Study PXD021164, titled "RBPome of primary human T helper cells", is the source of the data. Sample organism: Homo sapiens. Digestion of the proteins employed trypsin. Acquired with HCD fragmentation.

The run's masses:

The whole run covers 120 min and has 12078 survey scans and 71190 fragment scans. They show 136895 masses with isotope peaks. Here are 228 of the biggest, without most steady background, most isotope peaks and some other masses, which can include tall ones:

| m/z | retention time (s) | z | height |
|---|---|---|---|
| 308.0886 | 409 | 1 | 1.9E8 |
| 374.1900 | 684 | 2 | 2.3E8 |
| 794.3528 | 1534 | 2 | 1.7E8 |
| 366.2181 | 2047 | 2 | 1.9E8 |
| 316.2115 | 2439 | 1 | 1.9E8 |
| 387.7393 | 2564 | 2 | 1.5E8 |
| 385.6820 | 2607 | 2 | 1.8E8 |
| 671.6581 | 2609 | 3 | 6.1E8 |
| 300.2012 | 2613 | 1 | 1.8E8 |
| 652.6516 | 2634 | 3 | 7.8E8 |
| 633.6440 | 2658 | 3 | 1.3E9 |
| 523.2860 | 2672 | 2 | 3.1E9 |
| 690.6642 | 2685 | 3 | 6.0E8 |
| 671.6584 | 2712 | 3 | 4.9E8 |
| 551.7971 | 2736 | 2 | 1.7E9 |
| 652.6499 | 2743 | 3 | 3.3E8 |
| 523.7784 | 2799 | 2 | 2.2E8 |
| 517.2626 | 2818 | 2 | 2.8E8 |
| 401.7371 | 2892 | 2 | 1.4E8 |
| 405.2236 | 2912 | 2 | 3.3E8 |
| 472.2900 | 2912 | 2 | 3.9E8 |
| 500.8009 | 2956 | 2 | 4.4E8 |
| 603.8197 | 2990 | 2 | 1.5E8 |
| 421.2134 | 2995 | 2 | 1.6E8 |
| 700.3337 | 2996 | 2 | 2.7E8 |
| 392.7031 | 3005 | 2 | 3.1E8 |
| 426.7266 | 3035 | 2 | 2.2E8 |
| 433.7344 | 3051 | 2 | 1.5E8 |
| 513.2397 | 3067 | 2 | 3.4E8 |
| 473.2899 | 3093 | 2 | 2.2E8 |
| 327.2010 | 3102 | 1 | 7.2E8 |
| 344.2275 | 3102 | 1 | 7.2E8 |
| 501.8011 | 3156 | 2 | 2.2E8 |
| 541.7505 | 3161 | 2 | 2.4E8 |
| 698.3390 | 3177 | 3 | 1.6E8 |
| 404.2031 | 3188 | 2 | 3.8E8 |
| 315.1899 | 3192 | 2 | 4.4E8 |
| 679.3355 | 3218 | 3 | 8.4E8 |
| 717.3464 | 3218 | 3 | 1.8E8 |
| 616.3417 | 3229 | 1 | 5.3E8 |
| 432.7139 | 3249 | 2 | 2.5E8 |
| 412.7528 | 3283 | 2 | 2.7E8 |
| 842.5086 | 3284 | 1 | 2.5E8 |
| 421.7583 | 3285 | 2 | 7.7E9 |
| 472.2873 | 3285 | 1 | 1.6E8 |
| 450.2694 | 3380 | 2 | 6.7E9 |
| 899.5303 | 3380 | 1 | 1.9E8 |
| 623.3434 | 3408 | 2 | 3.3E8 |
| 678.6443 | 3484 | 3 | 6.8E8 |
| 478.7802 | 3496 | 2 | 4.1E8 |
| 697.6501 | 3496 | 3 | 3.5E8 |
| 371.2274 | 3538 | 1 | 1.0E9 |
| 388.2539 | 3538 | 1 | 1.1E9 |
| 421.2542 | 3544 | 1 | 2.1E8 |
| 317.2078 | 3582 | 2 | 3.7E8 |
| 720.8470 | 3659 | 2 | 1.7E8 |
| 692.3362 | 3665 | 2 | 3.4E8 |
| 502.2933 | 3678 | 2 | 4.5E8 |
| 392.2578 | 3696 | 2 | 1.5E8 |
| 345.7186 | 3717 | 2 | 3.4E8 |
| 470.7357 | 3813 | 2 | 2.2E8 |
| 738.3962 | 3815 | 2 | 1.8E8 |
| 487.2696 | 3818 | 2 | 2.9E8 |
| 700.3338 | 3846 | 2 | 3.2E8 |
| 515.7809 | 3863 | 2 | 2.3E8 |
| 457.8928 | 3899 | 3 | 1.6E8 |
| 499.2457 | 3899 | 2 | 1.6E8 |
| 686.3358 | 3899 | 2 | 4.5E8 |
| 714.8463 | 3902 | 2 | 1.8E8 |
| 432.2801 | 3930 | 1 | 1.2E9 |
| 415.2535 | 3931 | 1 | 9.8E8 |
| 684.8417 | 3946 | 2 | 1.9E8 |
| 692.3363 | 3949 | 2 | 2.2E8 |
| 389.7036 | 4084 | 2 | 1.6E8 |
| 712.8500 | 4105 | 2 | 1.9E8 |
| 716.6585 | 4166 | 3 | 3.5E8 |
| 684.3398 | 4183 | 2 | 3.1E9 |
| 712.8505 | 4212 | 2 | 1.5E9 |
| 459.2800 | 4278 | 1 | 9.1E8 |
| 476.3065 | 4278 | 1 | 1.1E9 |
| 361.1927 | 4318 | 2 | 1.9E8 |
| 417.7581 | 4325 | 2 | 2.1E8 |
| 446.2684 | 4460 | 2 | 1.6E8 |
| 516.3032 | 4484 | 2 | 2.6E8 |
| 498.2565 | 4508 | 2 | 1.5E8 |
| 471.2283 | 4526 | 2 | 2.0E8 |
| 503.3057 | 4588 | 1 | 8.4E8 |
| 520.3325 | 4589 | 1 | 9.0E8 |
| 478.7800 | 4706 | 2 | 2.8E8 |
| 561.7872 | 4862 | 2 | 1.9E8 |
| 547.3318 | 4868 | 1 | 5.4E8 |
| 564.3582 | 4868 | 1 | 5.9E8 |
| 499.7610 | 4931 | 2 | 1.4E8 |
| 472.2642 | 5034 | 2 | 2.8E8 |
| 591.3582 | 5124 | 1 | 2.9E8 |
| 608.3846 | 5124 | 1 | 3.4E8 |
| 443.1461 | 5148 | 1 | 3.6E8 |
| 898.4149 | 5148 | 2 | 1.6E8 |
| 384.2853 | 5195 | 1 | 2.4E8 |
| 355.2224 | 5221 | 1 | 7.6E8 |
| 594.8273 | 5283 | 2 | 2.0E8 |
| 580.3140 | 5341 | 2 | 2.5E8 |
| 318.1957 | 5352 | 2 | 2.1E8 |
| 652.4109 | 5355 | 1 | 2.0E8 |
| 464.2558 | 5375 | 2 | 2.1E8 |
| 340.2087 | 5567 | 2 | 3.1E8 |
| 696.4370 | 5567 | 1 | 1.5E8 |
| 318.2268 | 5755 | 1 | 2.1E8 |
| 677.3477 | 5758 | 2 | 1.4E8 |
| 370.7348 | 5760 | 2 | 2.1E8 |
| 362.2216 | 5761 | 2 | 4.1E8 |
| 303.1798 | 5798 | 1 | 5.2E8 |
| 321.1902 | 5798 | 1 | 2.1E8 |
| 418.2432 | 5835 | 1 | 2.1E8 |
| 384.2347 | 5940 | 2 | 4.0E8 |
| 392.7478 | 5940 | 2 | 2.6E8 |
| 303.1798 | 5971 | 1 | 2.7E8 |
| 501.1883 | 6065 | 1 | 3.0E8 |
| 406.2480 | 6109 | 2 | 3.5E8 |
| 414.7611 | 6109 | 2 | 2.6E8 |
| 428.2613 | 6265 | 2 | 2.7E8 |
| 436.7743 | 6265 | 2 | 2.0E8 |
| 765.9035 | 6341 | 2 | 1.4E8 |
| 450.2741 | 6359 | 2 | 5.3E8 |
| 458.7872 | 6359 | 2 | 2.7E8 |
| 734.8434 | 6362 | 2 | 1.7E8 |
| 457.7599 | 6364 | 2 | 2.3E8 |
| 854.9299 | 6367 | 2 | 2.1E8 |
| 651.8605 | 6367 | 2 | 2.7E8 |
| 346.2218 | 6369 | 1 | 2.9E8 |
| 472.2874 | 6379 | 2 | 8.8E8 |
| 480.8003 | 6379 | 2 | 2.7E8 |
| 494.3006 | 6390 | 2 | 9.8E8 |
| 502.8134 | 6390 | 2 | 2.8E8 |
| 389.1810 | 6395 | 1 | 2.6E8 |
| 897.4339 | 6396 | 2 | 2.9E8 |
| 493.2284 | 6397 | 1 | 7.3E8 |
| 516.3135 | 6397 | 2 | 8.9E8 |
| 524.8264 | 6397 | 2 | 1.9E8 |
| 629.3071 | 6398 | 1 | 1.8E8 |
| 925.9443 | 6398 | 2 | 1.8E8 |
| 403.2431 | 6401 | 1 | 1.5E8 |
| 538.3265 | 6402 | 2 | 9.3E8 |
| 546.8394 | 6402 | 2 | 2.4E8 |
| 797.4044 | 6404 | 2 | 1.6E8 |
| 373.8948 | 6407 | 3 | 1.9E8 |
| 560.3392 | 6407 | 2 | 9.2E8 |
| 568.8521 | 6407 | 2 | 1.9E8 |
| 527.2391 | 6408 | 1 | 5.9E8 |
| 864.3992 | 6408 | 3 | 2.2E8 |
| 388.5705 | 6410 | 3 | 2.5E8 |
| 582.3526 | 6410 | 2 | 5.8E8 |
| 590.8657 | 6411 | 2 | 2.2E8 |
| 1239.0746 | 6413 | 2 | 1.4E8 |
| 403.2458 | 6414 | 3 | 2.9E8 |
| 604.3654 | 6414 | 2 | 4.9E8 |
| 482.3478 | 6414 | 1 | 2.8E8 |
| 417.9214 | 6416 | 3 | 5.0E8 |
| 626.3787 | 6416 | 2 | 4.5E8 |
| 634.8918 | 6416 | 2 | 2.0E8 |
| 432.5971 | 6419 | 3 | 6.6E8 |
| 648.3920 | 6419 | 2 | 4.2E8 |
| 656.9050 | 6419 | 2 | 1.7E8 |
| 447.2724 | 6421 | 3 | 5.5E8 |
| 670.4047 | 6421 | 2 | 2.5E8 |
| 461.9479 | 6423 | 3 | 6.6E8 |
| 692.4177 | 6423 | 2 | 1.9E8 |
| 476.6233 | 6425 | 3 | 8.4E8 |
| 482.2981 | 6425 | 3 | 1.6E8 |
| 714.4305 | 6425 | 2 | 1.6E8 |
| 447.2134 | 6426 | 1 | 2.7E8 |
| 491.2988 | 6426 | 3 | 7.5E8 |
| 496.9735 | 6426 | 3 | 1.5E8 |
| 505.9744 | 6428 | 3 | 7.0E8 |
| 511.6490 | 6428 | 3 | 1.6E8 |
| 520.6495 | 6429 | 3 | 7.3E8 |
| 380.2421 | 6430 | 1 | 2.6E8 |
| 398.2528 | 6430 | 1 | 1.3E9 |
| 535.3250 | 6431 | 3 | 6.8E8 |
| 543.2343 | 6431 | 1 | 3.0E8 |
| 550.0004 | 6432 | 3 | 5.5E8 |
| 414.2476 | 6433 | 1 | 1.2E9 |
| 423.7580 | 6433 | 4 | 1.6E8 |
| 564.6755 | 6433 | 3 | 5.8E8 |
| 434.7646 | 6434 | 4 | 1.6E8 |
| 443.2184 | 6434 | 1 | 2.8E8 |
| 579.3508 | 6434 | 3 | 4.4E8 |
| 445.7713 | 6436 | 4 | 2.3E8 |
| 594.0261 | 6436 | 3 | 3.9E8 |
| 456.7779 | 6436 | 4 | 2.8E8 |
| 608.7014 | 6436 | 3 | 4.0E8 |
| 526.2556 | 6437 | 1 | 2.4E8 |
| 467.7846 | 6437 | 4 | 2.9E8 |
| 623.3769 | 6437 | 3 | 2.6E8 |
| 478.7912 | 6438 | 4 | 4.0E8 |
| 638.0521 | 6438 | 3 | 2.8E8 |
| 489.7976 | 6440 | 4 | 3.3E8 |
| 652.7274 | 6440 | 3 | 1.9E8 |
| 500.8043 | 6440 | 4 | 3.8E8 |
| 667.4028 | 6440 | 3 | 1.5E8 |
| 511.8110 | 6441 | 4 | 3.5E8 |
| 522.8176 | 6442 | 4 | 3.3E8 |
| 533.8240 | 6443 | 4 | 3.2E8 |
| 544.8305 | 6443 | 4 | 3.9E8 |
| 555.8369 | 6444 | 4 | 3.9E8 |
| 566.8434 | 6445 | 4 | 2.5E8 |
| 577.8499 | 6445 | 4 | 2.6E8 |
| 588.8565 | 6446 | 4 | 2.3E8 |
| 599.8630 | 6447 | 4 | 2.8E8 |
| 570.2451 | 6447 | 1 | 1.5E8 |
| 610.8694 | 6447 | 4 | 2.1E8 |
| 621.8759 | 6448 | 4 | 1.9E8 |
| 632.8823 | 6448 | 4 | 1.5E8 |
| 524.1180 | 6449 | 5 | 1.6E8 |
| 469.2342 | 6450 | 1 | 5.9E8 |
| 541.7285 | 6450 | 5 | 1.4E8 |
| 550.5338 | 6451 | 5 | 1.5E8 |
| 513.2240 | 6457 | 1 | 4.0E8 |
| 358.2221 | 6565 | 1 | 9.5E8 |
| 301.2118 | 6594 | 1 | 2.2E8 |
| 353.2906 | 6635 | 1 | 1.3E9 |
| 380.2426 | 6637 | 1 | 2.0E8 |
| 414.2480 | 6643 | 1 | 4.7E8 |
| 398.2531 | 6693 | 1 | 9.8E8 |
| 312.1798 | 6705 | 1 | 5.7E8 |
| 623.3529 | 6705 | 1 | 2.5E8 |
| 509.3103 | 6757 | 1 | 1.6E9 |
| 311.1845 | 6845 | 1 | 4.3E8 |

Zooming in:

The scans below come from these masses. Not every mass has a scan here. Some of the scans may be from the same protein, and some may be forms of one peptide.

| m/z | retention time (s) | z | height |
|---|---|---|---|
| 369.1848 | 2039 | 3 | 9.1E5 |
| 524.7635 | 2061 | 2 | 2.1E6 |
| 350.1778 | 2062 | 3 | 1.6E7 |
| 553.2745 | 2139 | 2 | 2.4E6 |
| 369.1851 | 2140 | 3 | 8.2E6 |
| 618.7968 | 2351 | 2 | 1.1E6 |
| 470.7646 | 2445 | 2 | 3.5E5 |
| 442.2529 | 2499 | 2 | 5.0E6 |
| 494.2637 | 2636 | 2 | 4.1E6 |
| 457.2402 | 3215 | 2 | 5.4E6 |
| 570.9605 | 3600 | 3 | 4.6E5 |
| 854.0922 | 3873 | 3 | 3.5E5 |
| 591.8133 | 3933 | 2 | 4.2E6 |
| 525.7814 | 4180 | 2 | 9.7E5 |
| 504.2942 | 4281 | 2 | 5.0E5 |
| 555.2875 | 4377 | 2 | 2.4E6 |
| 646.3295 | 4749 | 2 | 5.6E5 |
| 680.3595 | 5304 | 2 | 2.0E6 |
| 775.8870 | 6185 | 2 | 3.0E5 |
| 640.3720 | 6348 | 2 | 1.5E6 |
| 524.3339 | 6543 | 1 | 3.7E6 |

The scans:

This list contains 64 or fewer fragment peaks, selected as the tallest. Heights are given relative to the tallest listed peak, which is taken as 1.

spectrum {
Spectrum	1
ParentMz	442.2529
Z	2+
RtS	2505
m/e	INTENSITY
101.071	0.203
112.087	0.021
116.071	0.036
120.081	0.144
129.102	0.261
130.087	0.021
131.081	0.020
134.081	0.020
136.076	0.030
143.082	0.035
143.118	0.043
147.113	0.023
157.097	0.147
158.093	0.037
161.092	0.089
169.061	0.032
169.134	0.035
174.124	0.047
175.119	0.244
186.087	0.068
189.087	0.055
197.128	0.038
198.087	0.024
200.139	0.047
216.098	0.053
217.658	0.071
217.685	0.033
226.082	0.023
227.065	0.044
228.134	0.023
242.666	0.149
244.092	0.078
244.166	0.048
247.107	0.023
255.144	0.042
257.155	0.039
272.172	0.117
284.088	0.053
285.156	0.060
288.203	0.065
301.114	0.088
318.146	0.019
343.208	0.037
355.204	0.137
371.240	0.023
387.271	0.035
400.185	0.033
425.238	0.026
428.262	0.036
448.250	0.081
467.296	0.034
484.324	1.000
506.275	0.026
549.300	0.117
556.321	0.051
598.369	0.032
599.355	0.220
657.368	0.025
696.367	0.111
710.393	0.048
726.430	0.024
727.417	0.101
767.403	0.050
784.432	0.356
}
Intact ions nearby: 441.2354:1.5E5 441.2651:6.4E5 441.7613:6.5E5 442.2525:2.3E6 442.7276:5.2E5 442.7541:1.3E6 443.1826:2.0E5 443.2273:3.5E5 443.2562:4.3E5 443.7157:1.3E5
First choice: VGQDPVLR (prob. 0.99)
Matched peaks:
101.071,imm. Q
112.087,imm. R-NH3
129.102,a2
157.097,b2
158.093,y1-NH3
169.134,internal PV-CO
175.119,y1
186.087,internal GQ
197.128,internal PV
216.098,internal QD-CO
242.666,y4^2+
244.092,internal QD
285.156,b3
288.203,y2
301.114,internal GQD
355.204,y6-H2O^2+
387.271,y3
400.185,b4
425.238,internal DPVL
467.296,y4-NH3
484.324,y4
599.355,y5
727.417,y6
767.403,y7-NH3
784.432,y7

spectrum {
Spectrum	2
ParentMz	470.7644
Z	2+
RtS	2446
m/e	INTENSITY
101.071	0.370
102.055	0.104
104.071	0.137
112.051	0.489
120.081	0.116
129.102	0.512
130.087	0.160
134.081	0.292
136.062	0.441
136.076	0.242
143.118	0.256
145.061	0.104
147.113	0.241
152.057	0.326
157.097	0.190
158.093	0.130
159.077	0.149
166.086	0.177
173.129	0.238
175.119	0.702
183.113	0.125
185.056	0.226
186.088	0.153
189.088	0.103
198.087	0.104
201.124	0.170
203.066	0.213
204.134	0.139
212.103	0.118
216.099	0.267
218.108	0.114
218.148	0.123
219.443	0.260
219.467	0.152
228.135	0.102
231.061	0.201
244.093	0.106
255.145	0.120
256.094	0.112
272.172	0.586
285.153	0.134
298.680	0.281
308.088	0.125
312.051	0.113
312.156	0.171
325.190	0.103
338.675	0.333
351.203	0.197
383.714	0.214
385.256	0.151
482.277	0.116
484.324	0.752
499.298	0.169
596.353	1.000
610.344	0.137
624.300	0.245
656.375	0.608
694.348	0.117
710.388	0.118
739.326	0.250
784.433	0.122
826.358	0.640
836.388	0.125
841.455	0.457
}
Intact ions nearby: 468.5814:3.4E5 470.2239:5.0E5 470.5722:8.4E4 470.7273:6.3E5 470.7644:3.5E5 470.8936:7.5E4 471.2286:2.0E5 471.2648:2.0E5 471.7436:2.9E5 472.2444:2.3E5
Relative to scan 1, this peptide measures about 57.02 Da heavier. Shared peaks include scan 1's b2, b3, y1 and y4. Shifted by that mass: scan 1's y5 to 656.375, y6 to 784.433, y7 to 841.455.
First choice: VGQD[+57.0215]PVLR (prob. 0.90)
Matched peaks:
101.071,imm. Q
129.102,a2
157.097,b2
158.093,y1-NH3
175.119,y1
285.153,b3
383.714,y6-H2O^2+
484.324,y4
656.375,y5
784.433,y6
841.455,y7

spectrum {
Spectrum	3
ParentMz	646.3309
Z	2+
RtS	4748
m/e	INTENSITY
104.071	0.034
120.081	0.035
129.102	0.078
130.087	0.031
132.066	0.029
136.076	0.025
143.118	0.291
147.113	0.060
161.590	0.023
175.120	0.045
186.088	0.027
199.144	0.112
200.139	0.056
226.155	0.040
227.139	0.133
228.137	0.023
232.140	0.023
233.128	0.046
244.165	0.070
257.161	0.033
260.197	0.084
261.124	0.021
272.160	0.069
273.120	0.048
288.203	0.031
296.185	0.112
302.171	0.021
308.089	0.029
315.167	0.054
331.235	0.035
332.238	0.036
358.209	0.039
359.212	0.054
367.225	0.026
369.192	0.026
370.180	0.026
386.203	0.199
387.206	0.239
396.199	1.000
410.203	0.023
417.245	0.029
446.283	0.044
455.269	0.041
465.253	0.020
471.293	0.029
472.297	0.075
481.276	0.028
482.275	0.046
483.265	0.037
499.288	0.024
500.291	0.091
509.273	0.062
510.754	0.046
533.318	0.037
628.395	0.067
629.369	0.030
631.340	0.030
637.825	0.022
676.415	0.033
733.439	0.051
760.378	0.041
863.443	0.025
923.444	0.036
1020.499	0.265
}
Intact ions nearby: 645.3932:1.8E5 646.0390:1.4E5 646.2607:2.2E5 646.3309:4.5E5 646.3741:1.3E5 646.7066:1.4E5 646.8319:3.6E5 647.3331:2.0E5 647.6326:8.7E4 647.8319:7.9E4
First choice: [+57.0215]-LTPYEVDELR (prob. 0.70)
Matched peaks:
136.076,imm. Y
143.118,a1
175.120,y1
244.165,a2
272.160,b2
288.203,y2
417.245,y3
510.754,y8^2+
631.340,y5
923.444,y7
1020.499,y8

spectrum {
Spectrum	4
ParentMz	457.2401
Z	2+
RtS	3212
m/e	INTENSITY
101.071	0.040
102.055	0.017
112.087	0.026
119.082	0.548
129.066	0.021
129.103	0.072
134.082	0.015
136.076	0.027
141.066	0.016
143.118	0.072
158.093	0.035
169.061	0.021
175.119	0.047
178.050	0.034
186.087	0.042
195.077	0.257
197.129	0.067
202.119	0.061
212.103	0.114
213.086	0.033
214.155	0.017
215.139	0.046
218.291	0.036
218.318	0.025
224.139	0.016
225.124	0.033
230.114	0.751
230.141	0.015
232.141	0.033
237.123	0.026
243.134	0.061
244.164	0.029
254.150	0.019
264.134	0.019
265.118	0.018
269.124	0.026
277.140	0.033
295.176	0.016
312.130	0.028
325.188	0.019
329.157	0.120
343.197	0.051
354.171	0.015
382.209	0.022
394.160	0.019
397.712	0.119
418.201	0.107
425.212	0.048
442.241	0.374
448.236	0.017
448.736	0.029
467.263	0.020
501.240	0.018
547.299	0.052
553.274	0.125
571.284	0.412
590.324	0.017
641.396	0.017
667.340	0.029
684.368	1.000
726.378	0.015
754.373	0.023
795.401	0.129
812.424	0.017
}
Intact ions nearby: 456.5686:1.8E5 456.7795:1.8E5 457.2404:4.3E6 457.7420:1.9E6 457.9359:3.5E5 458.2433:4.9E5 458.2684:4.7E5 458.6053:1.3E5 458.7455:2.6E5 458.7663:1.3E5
First choice: TQLEIN[-17.0265]GR (prob. 0.75)
Matched peaks:
101.071,imm. Q
102.055,imm. E
112.087,imm. R-NH3
158.093,y1-NH3
175.119,y1
202.119,a2
212.103,b2-H2O
213.086,b2-NH3
215.139,internal LE-CO
225.124,internal LE-H2O
230.114,b2
232.141,y2
243.134,internal LE
277.140,y5-H2O^2+
312.130,y3-NH3
325.188,b3-H2O
329.157,y3
343.197,b3
397.712,y7-H2O^2+
425.212,y4-NH3
442.241,y4
448.236,precursor-H2O^2+
553.274,y5-H2O
571.284,y5
667.340,y6-NH3
684.368,y6
795.401,y7-NH3
812.424,y7

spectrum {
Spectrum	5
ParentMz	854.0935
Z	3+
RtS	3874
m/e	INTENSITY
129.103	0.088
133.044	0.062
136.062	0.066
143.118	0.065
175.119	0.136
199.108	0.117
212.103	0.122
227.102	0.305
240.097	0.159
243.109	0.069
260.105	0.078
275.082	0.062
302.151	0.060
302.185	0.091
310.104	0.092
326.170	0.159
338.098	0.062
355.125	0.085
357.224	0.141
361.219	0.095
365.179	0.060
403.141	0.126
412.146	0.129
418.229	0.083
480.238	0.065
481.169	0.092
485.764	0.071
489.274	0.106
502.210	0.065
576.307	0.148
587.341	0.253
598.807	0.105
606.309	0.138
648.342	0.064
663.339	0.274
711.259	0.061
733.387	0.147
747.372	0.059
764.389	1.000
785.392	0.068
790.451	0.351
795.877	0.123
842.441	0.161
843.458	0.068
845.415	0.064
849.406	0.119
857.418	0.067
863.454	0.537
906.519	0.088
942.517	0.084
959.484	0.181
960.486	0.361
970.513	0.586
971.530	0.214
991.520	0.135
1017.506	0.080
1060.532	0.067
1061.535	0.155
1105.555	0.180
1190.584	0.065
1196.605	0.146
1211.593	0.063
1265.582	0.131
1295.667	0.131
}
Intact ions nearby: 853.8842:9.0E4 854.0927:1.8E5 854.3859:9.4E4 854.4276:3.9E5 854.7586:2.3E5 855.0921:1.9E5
First choice: ISRPGM[+15.9949]ALGAPEVC[+57.0215]NQVTSSQSVR (prob. 0.98)
Matched peaks:
133.044,imm. C(cam)
175.119,y1
199.108,internal PE-CO
227.102,internal PE
243.109,internal NQ
260.105,internal VC[+57.0215]
275.082,internal C[+57.0215]N
326.170,internal PEV
357.224,b3
361.219,y3
403.141,internal C[+57.0215]NQ
485.764,b10^2+
489.274,y4
502.210,internal VC[+57.0215]NQ
576.307,y5
598.807,b12^2+
648.342,b13^2+
663.339,y6
747.372,y7-NH3
764.389,y7
795.877,y14^2+
842.441,b8
849.406,b16^2+
863.454,y8
906.519,b10-CH4SO
942.517,a10
970.513,b10
991.520,y9
1105.555,y10
1196.605,b12
1265.582,y11
1295.667,b13

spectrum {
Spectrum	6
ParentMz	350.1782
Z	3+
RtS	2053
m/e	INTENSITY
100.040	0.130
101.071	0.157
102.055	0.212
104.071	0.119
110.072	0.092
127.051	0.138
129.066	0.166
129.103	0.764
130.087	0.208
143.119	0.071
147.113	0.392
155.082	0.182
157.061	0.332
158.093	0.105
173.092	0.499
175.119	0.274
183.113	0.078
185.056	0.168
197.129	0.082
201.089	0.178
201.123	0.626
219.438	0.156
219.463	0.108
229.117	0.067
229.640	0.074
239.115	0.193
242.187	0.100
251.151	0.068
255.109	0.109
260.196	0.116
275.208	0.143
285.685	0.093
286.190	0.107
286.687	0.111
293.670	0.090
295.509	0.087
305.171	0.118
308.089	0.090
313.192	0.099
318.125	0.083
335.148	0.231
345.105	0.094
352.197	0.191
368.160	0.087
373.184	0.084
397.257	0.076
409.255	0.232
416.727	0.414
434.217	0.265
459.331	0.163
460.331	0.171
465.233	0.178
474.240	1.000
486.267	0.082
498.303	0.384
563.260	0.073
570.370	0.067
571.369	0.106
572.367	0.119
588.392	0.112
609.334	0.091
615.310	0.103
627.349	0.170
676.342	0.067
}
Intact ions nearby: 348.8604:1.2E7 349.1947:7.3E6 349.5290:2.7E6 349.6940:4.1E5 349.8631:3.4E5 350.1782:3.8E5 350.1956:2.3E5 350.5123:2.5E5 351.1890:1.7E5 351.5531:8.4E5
First choice: TDRLEVC[+57.0215]R (prob. 0.99)
Matched peaks:
102.055,imm. E
158.093,y1-NH3
175.119,y1
318.125,y2-NH3
335.148,y2
373.184,b3
416.727,y6^2+
434.217,y3
465.233,y7-H2O^2+
474.240,y7^2+
486.267,b4
498.303,internal RLEV
563.260,y4
615.310,b5
676.342,y5

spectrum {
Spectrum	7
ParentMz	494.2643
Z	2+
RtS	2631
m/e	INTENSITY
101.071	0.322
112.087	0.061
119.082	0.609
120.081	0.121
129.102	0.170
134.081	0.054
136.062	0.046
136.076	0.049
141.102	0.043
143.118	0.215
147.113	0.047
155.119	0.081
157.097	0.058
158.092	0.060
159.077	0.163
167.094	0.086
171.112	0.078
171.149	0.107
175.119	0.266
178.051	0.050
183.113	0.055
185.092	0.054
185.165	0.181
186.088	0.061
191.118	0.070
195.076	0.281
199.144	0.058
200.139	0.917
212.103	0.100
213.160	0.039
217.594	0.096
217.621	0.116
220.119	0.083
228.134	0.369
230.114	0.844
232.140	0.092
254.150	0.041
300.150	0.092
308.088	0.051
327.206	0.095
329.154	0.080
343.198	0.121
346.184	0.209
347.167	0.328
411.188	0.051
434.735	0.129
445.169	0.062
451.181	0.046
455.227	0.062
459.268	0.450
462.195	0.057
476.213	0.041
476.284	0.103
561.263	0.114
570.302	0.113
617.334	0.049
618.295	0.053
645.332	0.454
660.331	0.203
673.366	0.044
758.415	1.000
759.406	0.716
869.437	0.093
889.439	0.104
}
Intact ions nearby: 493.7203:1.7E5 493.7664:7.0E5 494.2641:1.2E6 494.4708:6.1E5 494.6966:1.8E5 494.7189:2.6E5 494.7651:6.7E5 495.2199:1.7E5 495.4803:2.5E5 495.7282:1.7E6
First choice: TQLE[+57.0215]INGR (prob. 0.90)
Matched peaks:
101.071,imm. Q
112.087,imm. R-NH3
158.092,y1-NH3
175.119,y1
212.103,b2-H2O
230.114,b2
232.140,y2
329.154,y3-NH3
343.198,b3
346.184,y3
434.735,y7-H2O^2+
459.268,y4
645.332,y5
758.415,y6

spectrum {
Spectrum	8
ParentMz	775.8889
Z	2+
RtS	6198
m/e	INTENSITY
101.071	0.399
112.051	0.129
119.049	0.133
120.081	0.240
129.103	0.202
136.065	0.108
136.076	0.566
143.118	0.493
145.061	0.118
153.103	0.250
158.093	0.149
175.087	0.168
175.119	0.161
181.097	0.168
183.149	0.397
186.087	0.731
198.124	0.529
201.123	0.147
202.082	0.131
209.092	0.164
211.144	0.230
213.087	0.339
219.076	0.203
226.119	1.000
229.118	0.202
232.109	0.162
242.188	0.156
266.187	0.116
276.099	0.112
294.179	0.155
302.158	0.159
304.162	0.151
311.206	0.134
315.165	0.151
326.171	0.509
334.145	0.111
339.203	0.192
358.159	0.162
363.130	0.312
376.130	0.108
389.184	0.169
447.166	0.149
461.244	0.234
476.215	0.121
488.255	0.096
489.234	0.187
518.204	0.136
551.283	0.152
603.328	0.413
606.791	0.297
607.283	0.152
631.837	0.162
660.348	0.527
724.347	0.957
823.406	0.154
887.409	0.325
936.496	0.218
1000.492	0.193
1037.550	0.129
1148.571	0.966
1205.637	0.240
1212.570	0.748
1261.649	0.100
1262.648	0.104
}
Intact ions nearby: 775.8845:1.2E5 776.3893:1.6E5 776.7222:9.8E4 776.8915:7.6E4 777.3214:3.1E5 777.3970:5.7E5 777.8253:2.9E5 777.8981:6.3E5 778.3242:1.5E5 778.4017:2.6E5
First choice: [+57.0215]-APLPDLYPFGTM[+15.9949]R (prob. 0.65)
Matched peaks:
101.071,a1
120.081,imm. F
136.076,imm. Y
158.093,y1-NH3
175.119,y1
198.124,a2
226.119,b2
311.206,a3
326.171,internal LPD
339.203,b3
489.234,internal PDLY
551.283,b5
606.791,y10^2+
660.348,y6-CH4SO
724.347,y6
823.406,y7-CH4SO
887.409,y7
936.496,y8-CH4SO
1000.492,y8
1148.571,y10-CH4SO
1212.570,y10

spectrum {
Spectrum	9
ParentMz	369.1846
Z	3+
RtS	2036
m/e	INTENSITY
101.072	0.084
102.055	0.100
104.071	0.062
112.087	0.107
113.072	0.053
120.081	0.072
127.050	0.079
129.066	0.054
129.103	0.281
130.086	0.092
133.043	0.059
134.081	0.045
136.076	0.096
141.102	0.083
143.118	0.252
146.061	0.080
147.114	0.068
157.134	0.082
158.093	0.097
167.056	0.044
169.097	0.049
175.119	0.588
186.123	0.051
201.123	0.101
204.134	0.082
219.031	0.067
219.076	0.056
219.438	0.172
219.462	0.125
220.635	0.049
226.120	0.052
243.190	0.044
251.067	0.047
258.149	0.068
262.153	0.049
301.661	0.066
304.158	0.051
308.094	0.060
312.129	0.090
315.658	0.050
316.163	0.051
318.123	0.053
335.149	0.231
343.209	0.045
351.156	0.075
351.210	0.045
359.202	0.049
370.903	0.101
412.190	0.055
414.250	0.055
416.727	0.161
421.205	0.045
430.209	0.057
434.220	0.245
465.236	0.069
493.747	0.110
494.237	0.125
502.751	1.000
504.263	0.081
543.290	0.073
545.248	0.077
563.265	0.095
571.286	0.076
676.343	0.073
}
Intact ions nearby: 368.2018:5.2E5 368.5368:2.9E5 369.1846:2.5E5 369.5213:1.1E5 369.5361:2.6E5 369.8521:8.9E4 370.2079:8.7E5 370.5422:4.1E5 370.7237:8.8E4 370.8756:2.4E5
First choice: [+57.0215]-TDRLEVC[+57.0215]R (prob. 0.45); alternatively TD[+57.0215]RLEVC[+57.0215]R (prob. 0.40)
The peaks do not settle the modification site.
Matched peaks under the best match:
102.055,imm. E
112.087,imm. R-NH3
133.043,imm. C(cam)
158.093,y1-NH3
175.119,y1
226.120,y5^3+
318.123,y2-NH3
335.149,y2
412.190,b3-H2O
416.727,y6^2+
430.209,b3
434.220,y3
465.236,y7-H2O^2+
543.290,b4
545.248,y4-H2O
563.265,y4
676.343,y5

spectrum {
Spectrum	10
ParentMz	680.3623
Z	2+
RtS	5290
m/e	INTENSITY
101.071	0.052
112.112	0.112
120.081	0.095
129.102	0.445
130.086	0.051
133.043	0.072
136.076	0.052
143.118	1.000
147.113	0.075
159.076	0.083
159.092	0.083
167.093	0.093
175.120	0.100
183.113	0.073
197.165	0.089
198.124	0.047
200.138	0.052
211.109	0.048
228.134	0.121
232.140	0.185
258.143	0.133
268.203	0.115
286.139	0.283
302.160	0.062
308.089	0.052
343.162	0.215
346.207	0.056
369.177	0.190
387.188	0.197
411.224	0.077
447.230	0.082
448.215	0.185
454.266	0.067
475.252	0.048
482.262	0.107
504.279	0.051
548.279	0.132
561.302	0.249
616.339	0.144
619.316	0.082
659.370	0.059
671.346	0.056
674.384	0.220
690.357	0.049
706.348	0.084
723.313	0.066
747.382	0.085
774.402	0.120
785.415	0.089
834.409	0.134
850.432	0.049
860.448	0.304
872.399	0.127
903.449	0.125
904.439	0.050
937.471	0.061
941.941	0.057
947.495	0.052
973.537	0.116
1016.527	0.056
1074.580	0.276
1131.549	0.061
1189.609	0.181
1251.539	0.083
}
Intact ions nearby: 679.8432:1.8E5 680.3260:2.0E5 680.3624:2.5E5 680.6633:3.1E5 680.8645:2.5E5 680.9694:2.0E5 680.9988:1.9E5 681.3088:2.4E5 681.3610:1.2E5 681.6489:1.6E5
First choice: KEELGELFAQVP (prob. 0.60)
Matched peaks:
101.071,imm. Q
120.081,imm. F
258.143,b2
369.177,b3-H2O
387.188,b3
482.262,b4-H2O
561.302,y5
671.346,precursor-H2O^2+
674.384,y6
785.415,y7-H2O
860.448,y8
973.537,y9

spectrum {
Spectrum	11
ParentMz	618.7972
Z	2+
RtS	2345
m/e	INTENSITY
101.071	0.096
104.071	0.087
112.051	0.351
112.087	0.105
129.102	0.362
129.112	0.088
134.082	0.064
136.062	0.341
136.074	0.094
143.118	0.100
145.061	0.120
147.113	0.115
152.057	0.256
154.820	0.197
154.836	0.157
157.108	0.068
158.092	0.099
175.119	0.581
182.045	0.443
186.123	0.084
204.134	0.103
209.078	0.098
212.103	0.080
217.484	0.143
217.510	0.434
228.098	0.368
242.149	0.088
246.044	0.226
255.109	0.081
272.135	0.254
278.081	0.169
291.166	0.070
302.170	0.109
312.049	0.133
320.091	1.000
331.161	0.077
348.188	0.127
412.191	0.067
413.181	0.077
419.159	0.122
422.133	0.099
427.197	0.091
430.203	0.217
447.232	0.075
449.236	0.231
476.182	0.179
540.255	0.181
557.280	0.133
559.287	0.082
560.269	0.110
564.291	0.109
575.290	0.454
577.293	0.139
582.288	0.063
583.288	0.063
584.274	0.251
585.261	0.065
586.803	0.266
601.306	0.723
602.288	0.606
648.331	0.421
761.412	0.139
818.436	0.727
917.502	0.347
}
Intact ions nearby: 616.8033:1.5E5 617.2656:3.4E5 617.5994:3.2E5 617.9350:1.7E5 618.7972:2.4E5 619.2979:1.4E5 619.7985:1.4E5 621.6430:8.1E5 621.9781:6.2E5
First choice: [+57.0215]-DM[+15.9949]VGIAQTGSGK (prob. 0.80); alternatively D[+57.0215]M[+15.9949]VGIAQTGSGK (prob. 0.10)
The peaks do not settle the modification site.
Matched peaks under the best match:
101.071,imm. Q
129.102,y1-H2O
145.061,a1
147.113,y1
186.123,y2-H2O
204.134,y2
242.149,internal GIA
291.166,y3
320.091,b2
331.161,y4-NH3
348.188,y4
419.159,b3
449.236,y5
476.182,b4
559.287,y6-H2O
560.269,y6-NH3
577.293,y6
586.803,precursor-CH4SO^2+
648.331,y7
761.412,y8
818.436,y9
917.502,y10

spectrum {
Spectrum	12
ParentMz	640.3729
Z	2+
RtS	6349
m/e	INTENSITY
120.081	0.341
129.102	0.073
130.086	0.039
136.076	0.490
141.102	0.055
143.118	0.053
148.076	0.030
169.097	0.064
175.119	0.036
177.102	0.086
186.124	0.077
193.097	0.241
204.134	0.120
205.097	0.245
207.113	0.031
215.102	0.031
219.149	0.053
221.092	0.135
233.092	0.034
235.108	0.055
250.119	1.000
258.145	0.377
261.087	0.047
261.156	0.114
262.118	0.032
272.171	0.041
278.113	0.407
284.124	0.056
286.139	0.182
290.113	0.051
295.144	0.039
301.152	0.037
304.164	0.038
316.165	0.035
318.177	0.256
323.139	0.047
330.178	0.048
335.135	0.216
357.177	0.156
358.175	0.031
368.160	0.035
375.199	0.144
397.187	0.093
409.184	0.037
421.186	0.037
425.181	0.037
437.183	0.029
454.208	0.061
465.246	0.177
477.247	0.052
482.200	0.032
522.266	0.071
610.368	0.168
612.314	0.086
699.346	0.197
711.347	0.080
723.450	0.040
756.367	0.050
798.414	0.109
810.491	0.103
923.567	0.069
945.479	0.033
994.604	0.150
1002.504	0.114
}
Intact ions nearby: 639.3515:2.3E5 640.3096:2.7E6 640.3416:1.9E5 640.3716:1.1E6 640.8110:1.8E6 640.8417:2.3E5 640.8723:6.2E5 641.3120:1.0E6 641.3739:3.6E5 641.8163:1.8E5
First choice: [+57.0215]-DIALSLPQLPR (prob. 0.40); alternatively D[+57.0215]IALSLPQLPR (prob. 0.30)
The peaks do not settle the modification site.
Matched peaks under the best match:
175.119,y1
258.145,a2
272.171,y2
286.139,b2
357.177,b3
610.368,y5
723.450,y6
923.567,y8
994.604,y9

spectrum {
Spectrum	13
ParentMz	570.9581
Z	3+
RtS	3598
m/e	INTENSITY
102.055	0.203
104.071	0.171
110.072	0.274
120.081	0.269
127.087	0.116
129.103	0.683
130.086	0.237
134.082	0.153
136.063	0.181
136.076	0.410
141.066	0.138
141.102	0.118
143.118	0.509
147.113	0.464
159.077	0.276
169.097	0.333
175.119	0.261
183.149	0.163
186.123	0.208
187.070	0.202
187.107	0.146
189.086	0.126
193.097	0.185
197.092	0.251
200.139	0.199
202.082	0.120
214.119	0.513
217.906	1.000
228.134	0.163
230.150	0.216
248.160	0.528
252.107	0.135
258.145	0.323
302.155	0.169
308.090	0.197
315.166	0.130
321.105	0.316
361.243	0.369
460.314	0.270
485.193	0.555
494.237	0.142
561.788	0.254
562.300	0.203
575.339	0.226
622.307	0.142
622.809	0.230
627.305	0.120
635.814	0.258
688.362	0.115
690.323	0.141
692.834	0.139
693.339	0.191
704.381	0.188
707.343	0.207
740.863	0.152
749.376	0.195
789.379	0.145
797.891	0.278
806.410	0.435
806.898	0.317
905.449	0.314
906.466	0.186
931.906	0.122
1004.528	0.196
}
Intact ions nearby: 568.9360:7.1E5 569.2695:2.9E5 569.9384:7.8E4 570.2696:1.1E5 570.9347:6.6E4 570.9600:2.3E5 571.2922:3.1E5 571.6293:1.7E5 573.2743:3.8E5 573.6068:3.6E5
First choice: VNLNHEVSNEDVLTK (prob. 0.99)
Matched peaks:
102.055,imm. E
110.072,imm. H
129.103,y1-H2O
130.086,y1-NH3
147.113,y1
186.123,a2
197.092,b2-NH3
214.119,b2
230.150,y2-H2O
248.160,y2
361.243,y3
460.314,y4
494.237,internal LNHE
575.339,y5
627.305,y11-NH3^2+
635.814,y11^2+
690.323,b6-NH3
692.834,y12^2+
693.339,y12^2+ isotope
704.381,y6
707.343,b6
740.863,y13-NH3^2+
749.376,y13^2+
789.379,b7-NH3
797.891,y14-NH3^2+
806.410,b7
905.449,y8
1004.528,y9

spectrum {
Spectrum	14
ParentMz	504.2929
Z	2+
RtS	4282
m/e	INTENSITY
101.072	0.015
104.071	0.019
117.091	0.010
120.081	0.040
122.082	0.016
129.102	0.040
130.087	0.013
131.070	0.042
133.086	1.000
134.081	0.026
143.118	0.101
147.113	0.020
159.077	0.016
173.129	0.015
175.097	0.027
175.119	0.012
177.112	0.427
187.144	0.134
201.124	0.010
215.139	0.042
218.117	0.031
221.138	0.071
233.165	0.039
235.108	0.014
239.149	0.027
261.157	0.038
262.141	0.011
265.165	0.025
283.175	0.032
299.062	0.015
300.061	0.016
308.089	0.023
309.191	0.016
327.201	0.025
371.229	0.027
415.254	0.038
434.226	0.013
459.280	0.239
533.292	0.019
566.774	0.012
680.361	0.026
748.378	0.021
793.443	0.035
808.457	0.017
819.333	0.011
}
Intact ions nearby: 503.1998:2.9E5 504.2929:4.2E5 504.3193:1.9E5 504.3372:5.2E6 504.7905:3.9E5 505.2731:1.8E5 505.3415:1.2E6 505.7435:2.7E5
First choice: TIIFVE[+57.0215]TK (prob. 0.40)
Matched peaks:
120.081,imm. F
129.102,y1-H2O
130.087,y1-NH3
147.113,y1
187.144,a2
215.139,b2
434.226,y3
533.292,y4
680.361,y5
793.443,y6

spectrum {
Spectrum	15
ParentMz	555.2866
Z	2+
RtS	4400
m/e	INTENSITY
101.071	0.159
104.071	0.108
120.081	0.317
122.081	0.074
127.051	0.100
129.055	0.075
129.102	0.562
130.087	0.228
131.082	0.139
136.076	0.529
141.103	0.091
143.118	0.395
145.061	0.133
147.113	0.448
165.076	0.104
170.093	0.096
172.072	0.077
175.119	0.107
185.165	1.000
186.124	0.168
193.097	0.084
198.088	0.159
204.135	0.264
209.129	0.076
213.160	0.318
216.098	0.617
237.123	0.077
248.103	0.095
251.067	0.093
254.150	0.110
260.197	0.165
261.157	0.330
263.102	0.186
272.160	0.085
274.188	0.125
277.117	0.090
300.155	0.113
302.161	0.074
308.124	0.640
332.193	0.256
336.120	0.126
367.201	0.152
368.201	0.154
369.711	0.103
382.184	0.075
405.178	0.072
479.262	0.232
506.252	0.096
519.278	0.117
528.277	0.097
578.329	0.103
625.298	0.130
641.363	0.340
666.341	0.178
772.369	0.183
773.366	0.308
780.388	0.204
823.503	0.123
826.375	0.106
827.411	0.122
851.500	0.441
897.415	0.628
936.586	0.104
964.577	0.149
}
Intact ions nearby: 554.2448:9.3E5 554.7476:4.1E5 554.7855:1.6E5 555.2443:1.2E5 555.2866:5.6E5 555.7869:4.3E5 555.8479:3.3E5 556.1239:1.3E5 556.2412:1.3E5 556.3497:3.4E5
First choice: VIAC[+57.0215]FD[+57.0215]SLK (prob. 0.75)
Matched peaks:
120.081,imm. F
129.102,y1-H2O
130.087,y1-NH3
147.113,y1
185.165,a2
213.160,b2
260.197,y2
405.178,y6-NH3^2+
519.278,y4
666.341,y5
826.375,y6
897.415,y7

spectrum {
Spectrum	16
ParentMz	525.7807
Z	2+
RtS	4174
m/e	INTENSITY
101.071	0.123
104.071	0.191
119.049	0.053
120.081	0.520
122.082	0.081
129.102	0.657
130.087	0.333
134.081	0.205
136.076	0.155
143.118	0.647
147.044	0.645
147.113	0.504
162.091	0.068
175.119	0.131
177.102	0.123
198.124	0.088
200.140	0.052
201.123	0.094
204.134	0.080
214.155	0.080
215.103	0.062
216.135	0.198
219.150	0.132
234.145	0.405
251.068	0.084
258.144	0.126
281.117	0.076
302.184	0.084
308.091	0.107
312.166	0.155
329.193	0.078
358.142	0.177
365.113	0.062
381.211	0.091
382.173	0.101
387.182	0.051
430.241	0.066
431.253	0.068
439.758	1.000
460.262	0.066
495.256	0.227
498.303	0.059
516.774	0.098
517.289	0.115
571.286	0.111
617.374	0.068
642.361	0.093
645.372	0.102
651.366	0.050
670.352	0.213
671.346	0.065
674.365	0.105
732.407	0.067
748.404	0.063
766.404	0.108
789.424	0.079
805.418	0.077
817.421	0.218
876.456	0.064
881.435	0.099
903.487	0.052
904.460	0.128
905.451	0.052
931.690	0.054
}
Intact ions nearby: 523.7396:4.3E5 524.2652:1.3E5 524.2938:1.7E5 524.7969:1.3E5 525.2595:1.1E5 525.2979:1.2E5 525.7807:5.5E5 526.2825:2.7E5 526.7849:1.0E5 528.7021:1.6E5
First choice: D[+57.0215]LREVFSK (prob. 0.45); alternatively [+57.0215]-DLREVFSK (prob. 0.40)
The peaks do not settle the modification site.
Matched peaks under the best match:
120.081,imm. F
129.102,y1-H2O
130.087,y1-NH3
147.113,y1
216.135,y2-H2O
234.145,y2
258.144,a2
381.211,y3
439.758,y7^2+
498.303,internal LREV
516.774,precursor-H2O^2+
571.286,b4
642.361,a5
670.352,b5
748.404,y6-NH3
789.424,a6
817.421,b6
876.456,a7
904.460,b7

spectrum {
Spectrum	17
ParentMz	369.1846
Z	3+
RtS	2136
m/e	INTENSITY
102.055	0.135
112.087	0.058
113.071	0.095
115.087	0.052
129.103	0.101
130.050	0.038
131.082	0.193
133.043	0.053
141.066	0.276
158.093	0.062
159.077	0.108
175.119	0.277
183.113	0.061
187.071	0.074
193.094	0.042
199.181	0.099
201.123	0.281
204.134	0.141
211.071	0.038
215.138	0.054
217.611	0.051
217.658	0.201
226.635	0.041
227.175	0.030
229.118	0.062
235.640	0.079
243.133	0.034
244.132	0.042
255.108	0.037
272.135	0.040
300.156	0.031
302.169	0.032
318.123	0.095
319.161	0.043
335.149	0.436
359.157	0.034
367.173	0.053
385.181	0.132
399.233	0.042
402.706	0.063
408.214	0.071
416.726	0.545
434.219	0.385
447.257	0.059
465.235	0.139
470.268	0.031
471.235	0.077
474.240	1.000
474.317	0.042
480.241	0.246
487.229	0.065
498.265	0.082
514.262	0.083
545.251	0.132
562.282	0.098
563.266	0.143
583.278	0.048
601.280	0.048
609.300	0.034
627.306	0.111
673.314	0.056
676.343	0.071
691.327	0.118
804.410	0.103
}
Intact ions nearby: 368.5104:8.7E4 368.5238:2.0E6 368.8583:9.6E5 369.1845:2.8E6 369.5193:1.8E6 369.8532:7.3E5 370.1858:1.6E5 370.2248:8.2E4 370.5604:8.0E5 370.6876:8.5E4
Against scan 6, the neutral mass is about 57.02 Da heavier. Recurring here: scan 6's y1, y2, y3, y4, y5, y6^2+ and y7^2+.
First choice: [+57.0215]-TDRLEVC[+57.0215]R (prob. 0.90)
Matched peaks:
102.055,imm. E
112.087,imm. R-NH3
131.082,a1
133.043,imm. C(cam)
158.093,y1-NH3
159.077,b1
175.119,y1
201.123,internal EV-CO
215.138,internal LE-CO
217.611,y3^2+
229.118,internal EV
243.133,internal LE
272.135,internal DR
318.123,y2-NH3
335.149,y2
399.233,internal RLE
408.214,y6-NH3^2+
416.726,y6^2+
434.219,y3
465.235,y7-H2O^2+
474.240,y7^2+
514.262,internal DRLE
545.251,y4-H2O
563.266,y4
676.343,y5

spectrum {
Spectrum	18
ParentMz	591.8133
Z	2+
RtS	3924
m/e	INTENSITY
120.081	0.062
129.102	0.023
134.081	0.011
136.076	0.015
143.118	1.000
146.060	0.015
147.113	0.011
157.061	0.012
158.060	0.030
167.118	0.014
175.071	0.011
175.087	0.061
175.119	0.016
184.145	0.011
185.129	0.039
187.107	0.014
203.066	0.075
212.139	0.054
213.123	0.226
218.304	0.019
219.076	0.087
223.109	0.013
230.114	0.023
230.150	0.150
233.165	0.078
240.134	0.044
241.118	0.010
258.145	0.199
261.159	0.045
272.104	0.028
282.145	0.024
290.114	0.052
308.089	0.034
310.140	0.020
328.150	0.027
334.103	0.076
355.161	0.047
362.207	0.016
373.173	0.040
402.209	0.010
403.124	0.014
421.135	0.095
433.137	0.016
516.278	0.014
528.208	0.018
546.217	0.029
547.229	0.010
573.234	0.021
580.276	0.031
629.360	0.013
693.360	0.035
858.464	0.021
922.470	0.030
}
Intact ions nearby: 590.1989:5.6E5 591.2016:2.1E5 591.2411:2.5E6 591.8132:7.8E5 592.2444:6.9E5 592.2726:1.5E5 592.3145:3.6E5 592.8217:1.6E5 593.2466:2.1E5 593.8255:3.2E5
First choice: LFTQLAM[+15.9949]SGAK (prob. 0.95)
Matched peaks:
120.081,imm. F
129.102,y1-H2O
147.113,y1
233.165,a2
258.145,y3-NH3
261.159,b2
362.207,b3
402.209,y8-H2O^2+
516.278,y6-CH4SO
580.276,y6
629.360,y7-CH4SO
693.360,y7
858.464,y9-CH4SO
922.470,y9

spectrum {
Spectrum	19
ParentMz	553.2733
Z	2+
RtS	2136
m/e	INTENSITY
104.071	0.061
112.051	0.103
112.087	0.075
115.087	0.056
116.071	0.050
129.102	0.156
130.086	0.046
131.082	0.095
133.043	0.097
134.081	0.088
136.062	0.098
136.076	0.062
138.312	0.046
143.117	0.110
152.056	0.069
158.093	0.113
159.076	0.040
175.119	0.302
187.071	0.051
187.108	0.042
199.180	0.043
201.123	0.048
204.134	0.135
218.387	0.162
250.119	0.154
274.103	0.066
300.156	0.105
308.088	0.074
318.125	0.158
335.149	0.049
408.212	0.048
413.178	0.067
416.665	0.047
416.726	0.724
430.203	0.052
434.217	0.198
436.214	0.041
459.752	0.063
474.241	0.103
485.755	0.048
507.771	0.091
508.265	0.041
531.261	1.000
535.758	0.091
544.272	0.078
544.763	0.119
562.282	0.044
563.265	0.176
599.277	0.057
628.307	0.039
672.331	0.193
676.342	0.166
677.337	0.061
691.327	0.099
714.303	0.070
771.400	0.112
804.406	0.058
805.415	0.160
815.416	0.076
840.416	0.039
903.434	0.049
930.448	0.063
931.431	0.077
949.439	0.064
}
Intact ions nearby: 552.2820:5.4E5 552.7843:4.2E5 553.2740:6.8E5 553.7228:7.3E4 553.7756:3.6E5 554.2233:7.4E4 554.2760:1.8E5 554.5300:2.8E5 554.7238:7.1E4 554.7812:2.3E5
The same neutral mass as scan 17, at another charge and at about the same time. The peaks in common include that scan's b1, y1, y2, y3, y4, y5, y6^2+ and y7^2+.
First choice: [+57.0215]-TDRLEVC[+57.0215]R (prob. 0.85)
Matched peaks:
112.087,imm. R-NH3
131.082,a1
133.043,imm. C(cam)
158.093,y1-NH3
159.076,b1
175.119,y1
274.103,b2
318.125,y2-NH3
335.149,y2
408.212,y6-NH3^2+
413.178,b3-NH3
416.726,y6^2+
430.203,b3
434.217,y3
474.241,y7^2+
544.272,precursor-H2O^2+
544.763,precursor-NH3^2+
563.265,y4
672.331,b5
676.342,y5
771.400,b6
815.416,y6-NH3
903.434,a7
930.448,y7-NH3
931.431,b7

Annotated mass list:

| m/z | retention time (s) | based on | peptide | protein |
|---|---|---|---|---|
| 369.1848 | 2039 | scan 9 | [+57.0215]-TDRLEVC[+57.0215]R (site uncertain) | MBNL1 |
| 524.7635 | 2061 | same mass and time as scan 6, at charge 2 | TDRLEVC[+57.0215]R | MBNL1 |
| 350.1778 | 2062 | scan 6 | TDRLEVC[+57.0215]R | MBNL1 |
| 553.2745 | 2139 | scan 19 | [+57.0215]-TDRLEVC[+57.0215]R | MBNL1 |
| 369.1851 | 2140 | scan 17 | [+57.0215]-TDRLEVC[+57.0215]R | MBNL1 |
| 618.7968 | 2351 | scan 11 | [+57.0215]-DM[+15.9949]VGIAQTGSGK (site uncertain) | DDX17 |
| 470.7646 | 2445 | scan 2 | VGQD[+57.0215]PVLR | SSBP1 |
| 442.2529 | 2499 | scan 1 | VGQDPVLR | SSBP1 |
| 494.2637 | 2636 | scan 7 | TQLE[+57.0215]INGR | MBNL1 (or a close relative) |
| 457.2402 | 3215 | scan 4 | TQLEIN[-17.0265]GR (uncertain) | MBNL1 (or a close relative), if the peptide is right |
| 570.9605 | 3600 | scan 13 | VNLNHEVSNEDVLTK | FASTKD2 |
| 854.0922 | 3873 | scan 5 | ISRPGM[+15.9949]ALGAPEVC[+57.0215]NQVTSSQSVR | R3HDM2 |
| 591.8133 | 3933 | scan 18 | LFTQLAM[+15.9949]SGAK | R3HDM2 |
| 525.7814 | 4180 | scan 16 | D[+57.0215]LREVFSK (site uncertain) | TRA2B |
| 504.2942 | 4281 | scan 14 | TIIFVE[+57.0215]TK (only a guess) | DDX17, if the peptide is right |
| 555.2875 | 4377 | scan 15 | VIAC[+57.0215]FD[+57.0215]SLK (uncertain) | MBNL1 (or a close relative), if the peptide is right |
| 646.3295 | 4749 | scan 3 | [+57.0215]-LTPYEVDELR (uncertain) | DDX17, if the peptide is right |
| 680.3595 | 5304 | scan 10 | KEELGELFAQVP (uncertain) | SPTB, if the peptide is right |
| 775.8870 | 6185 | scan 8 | [+57.0215]-APLPDLYPFGTM[+15.9949]R (uncertain) | DDX17, if the peptide is right |
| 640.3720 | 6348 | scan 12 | [+57.0215]-DIALSLPQLPR (only a guess) | FASTKD2, if the peptide is right |
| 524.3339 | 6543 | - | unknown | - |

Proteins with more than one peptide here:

- Scans 5 and 18: 2 peptides of R3H domain-containing protein 2 (R3HDM2, Q9Y2K5). These scans cover residues 373-396 and 886-896 of its 976 residues.
- Scans 6, 7, 9, 17 and 19: 2 peptides of Muscleblind-like protein 1 (MBNL1, Q9NR56). These scans cover residues 77-84 and 179-186 of its 388 residues. 1 of the peptides could also come from a close relative. Scans 4 and 15 may belong here too.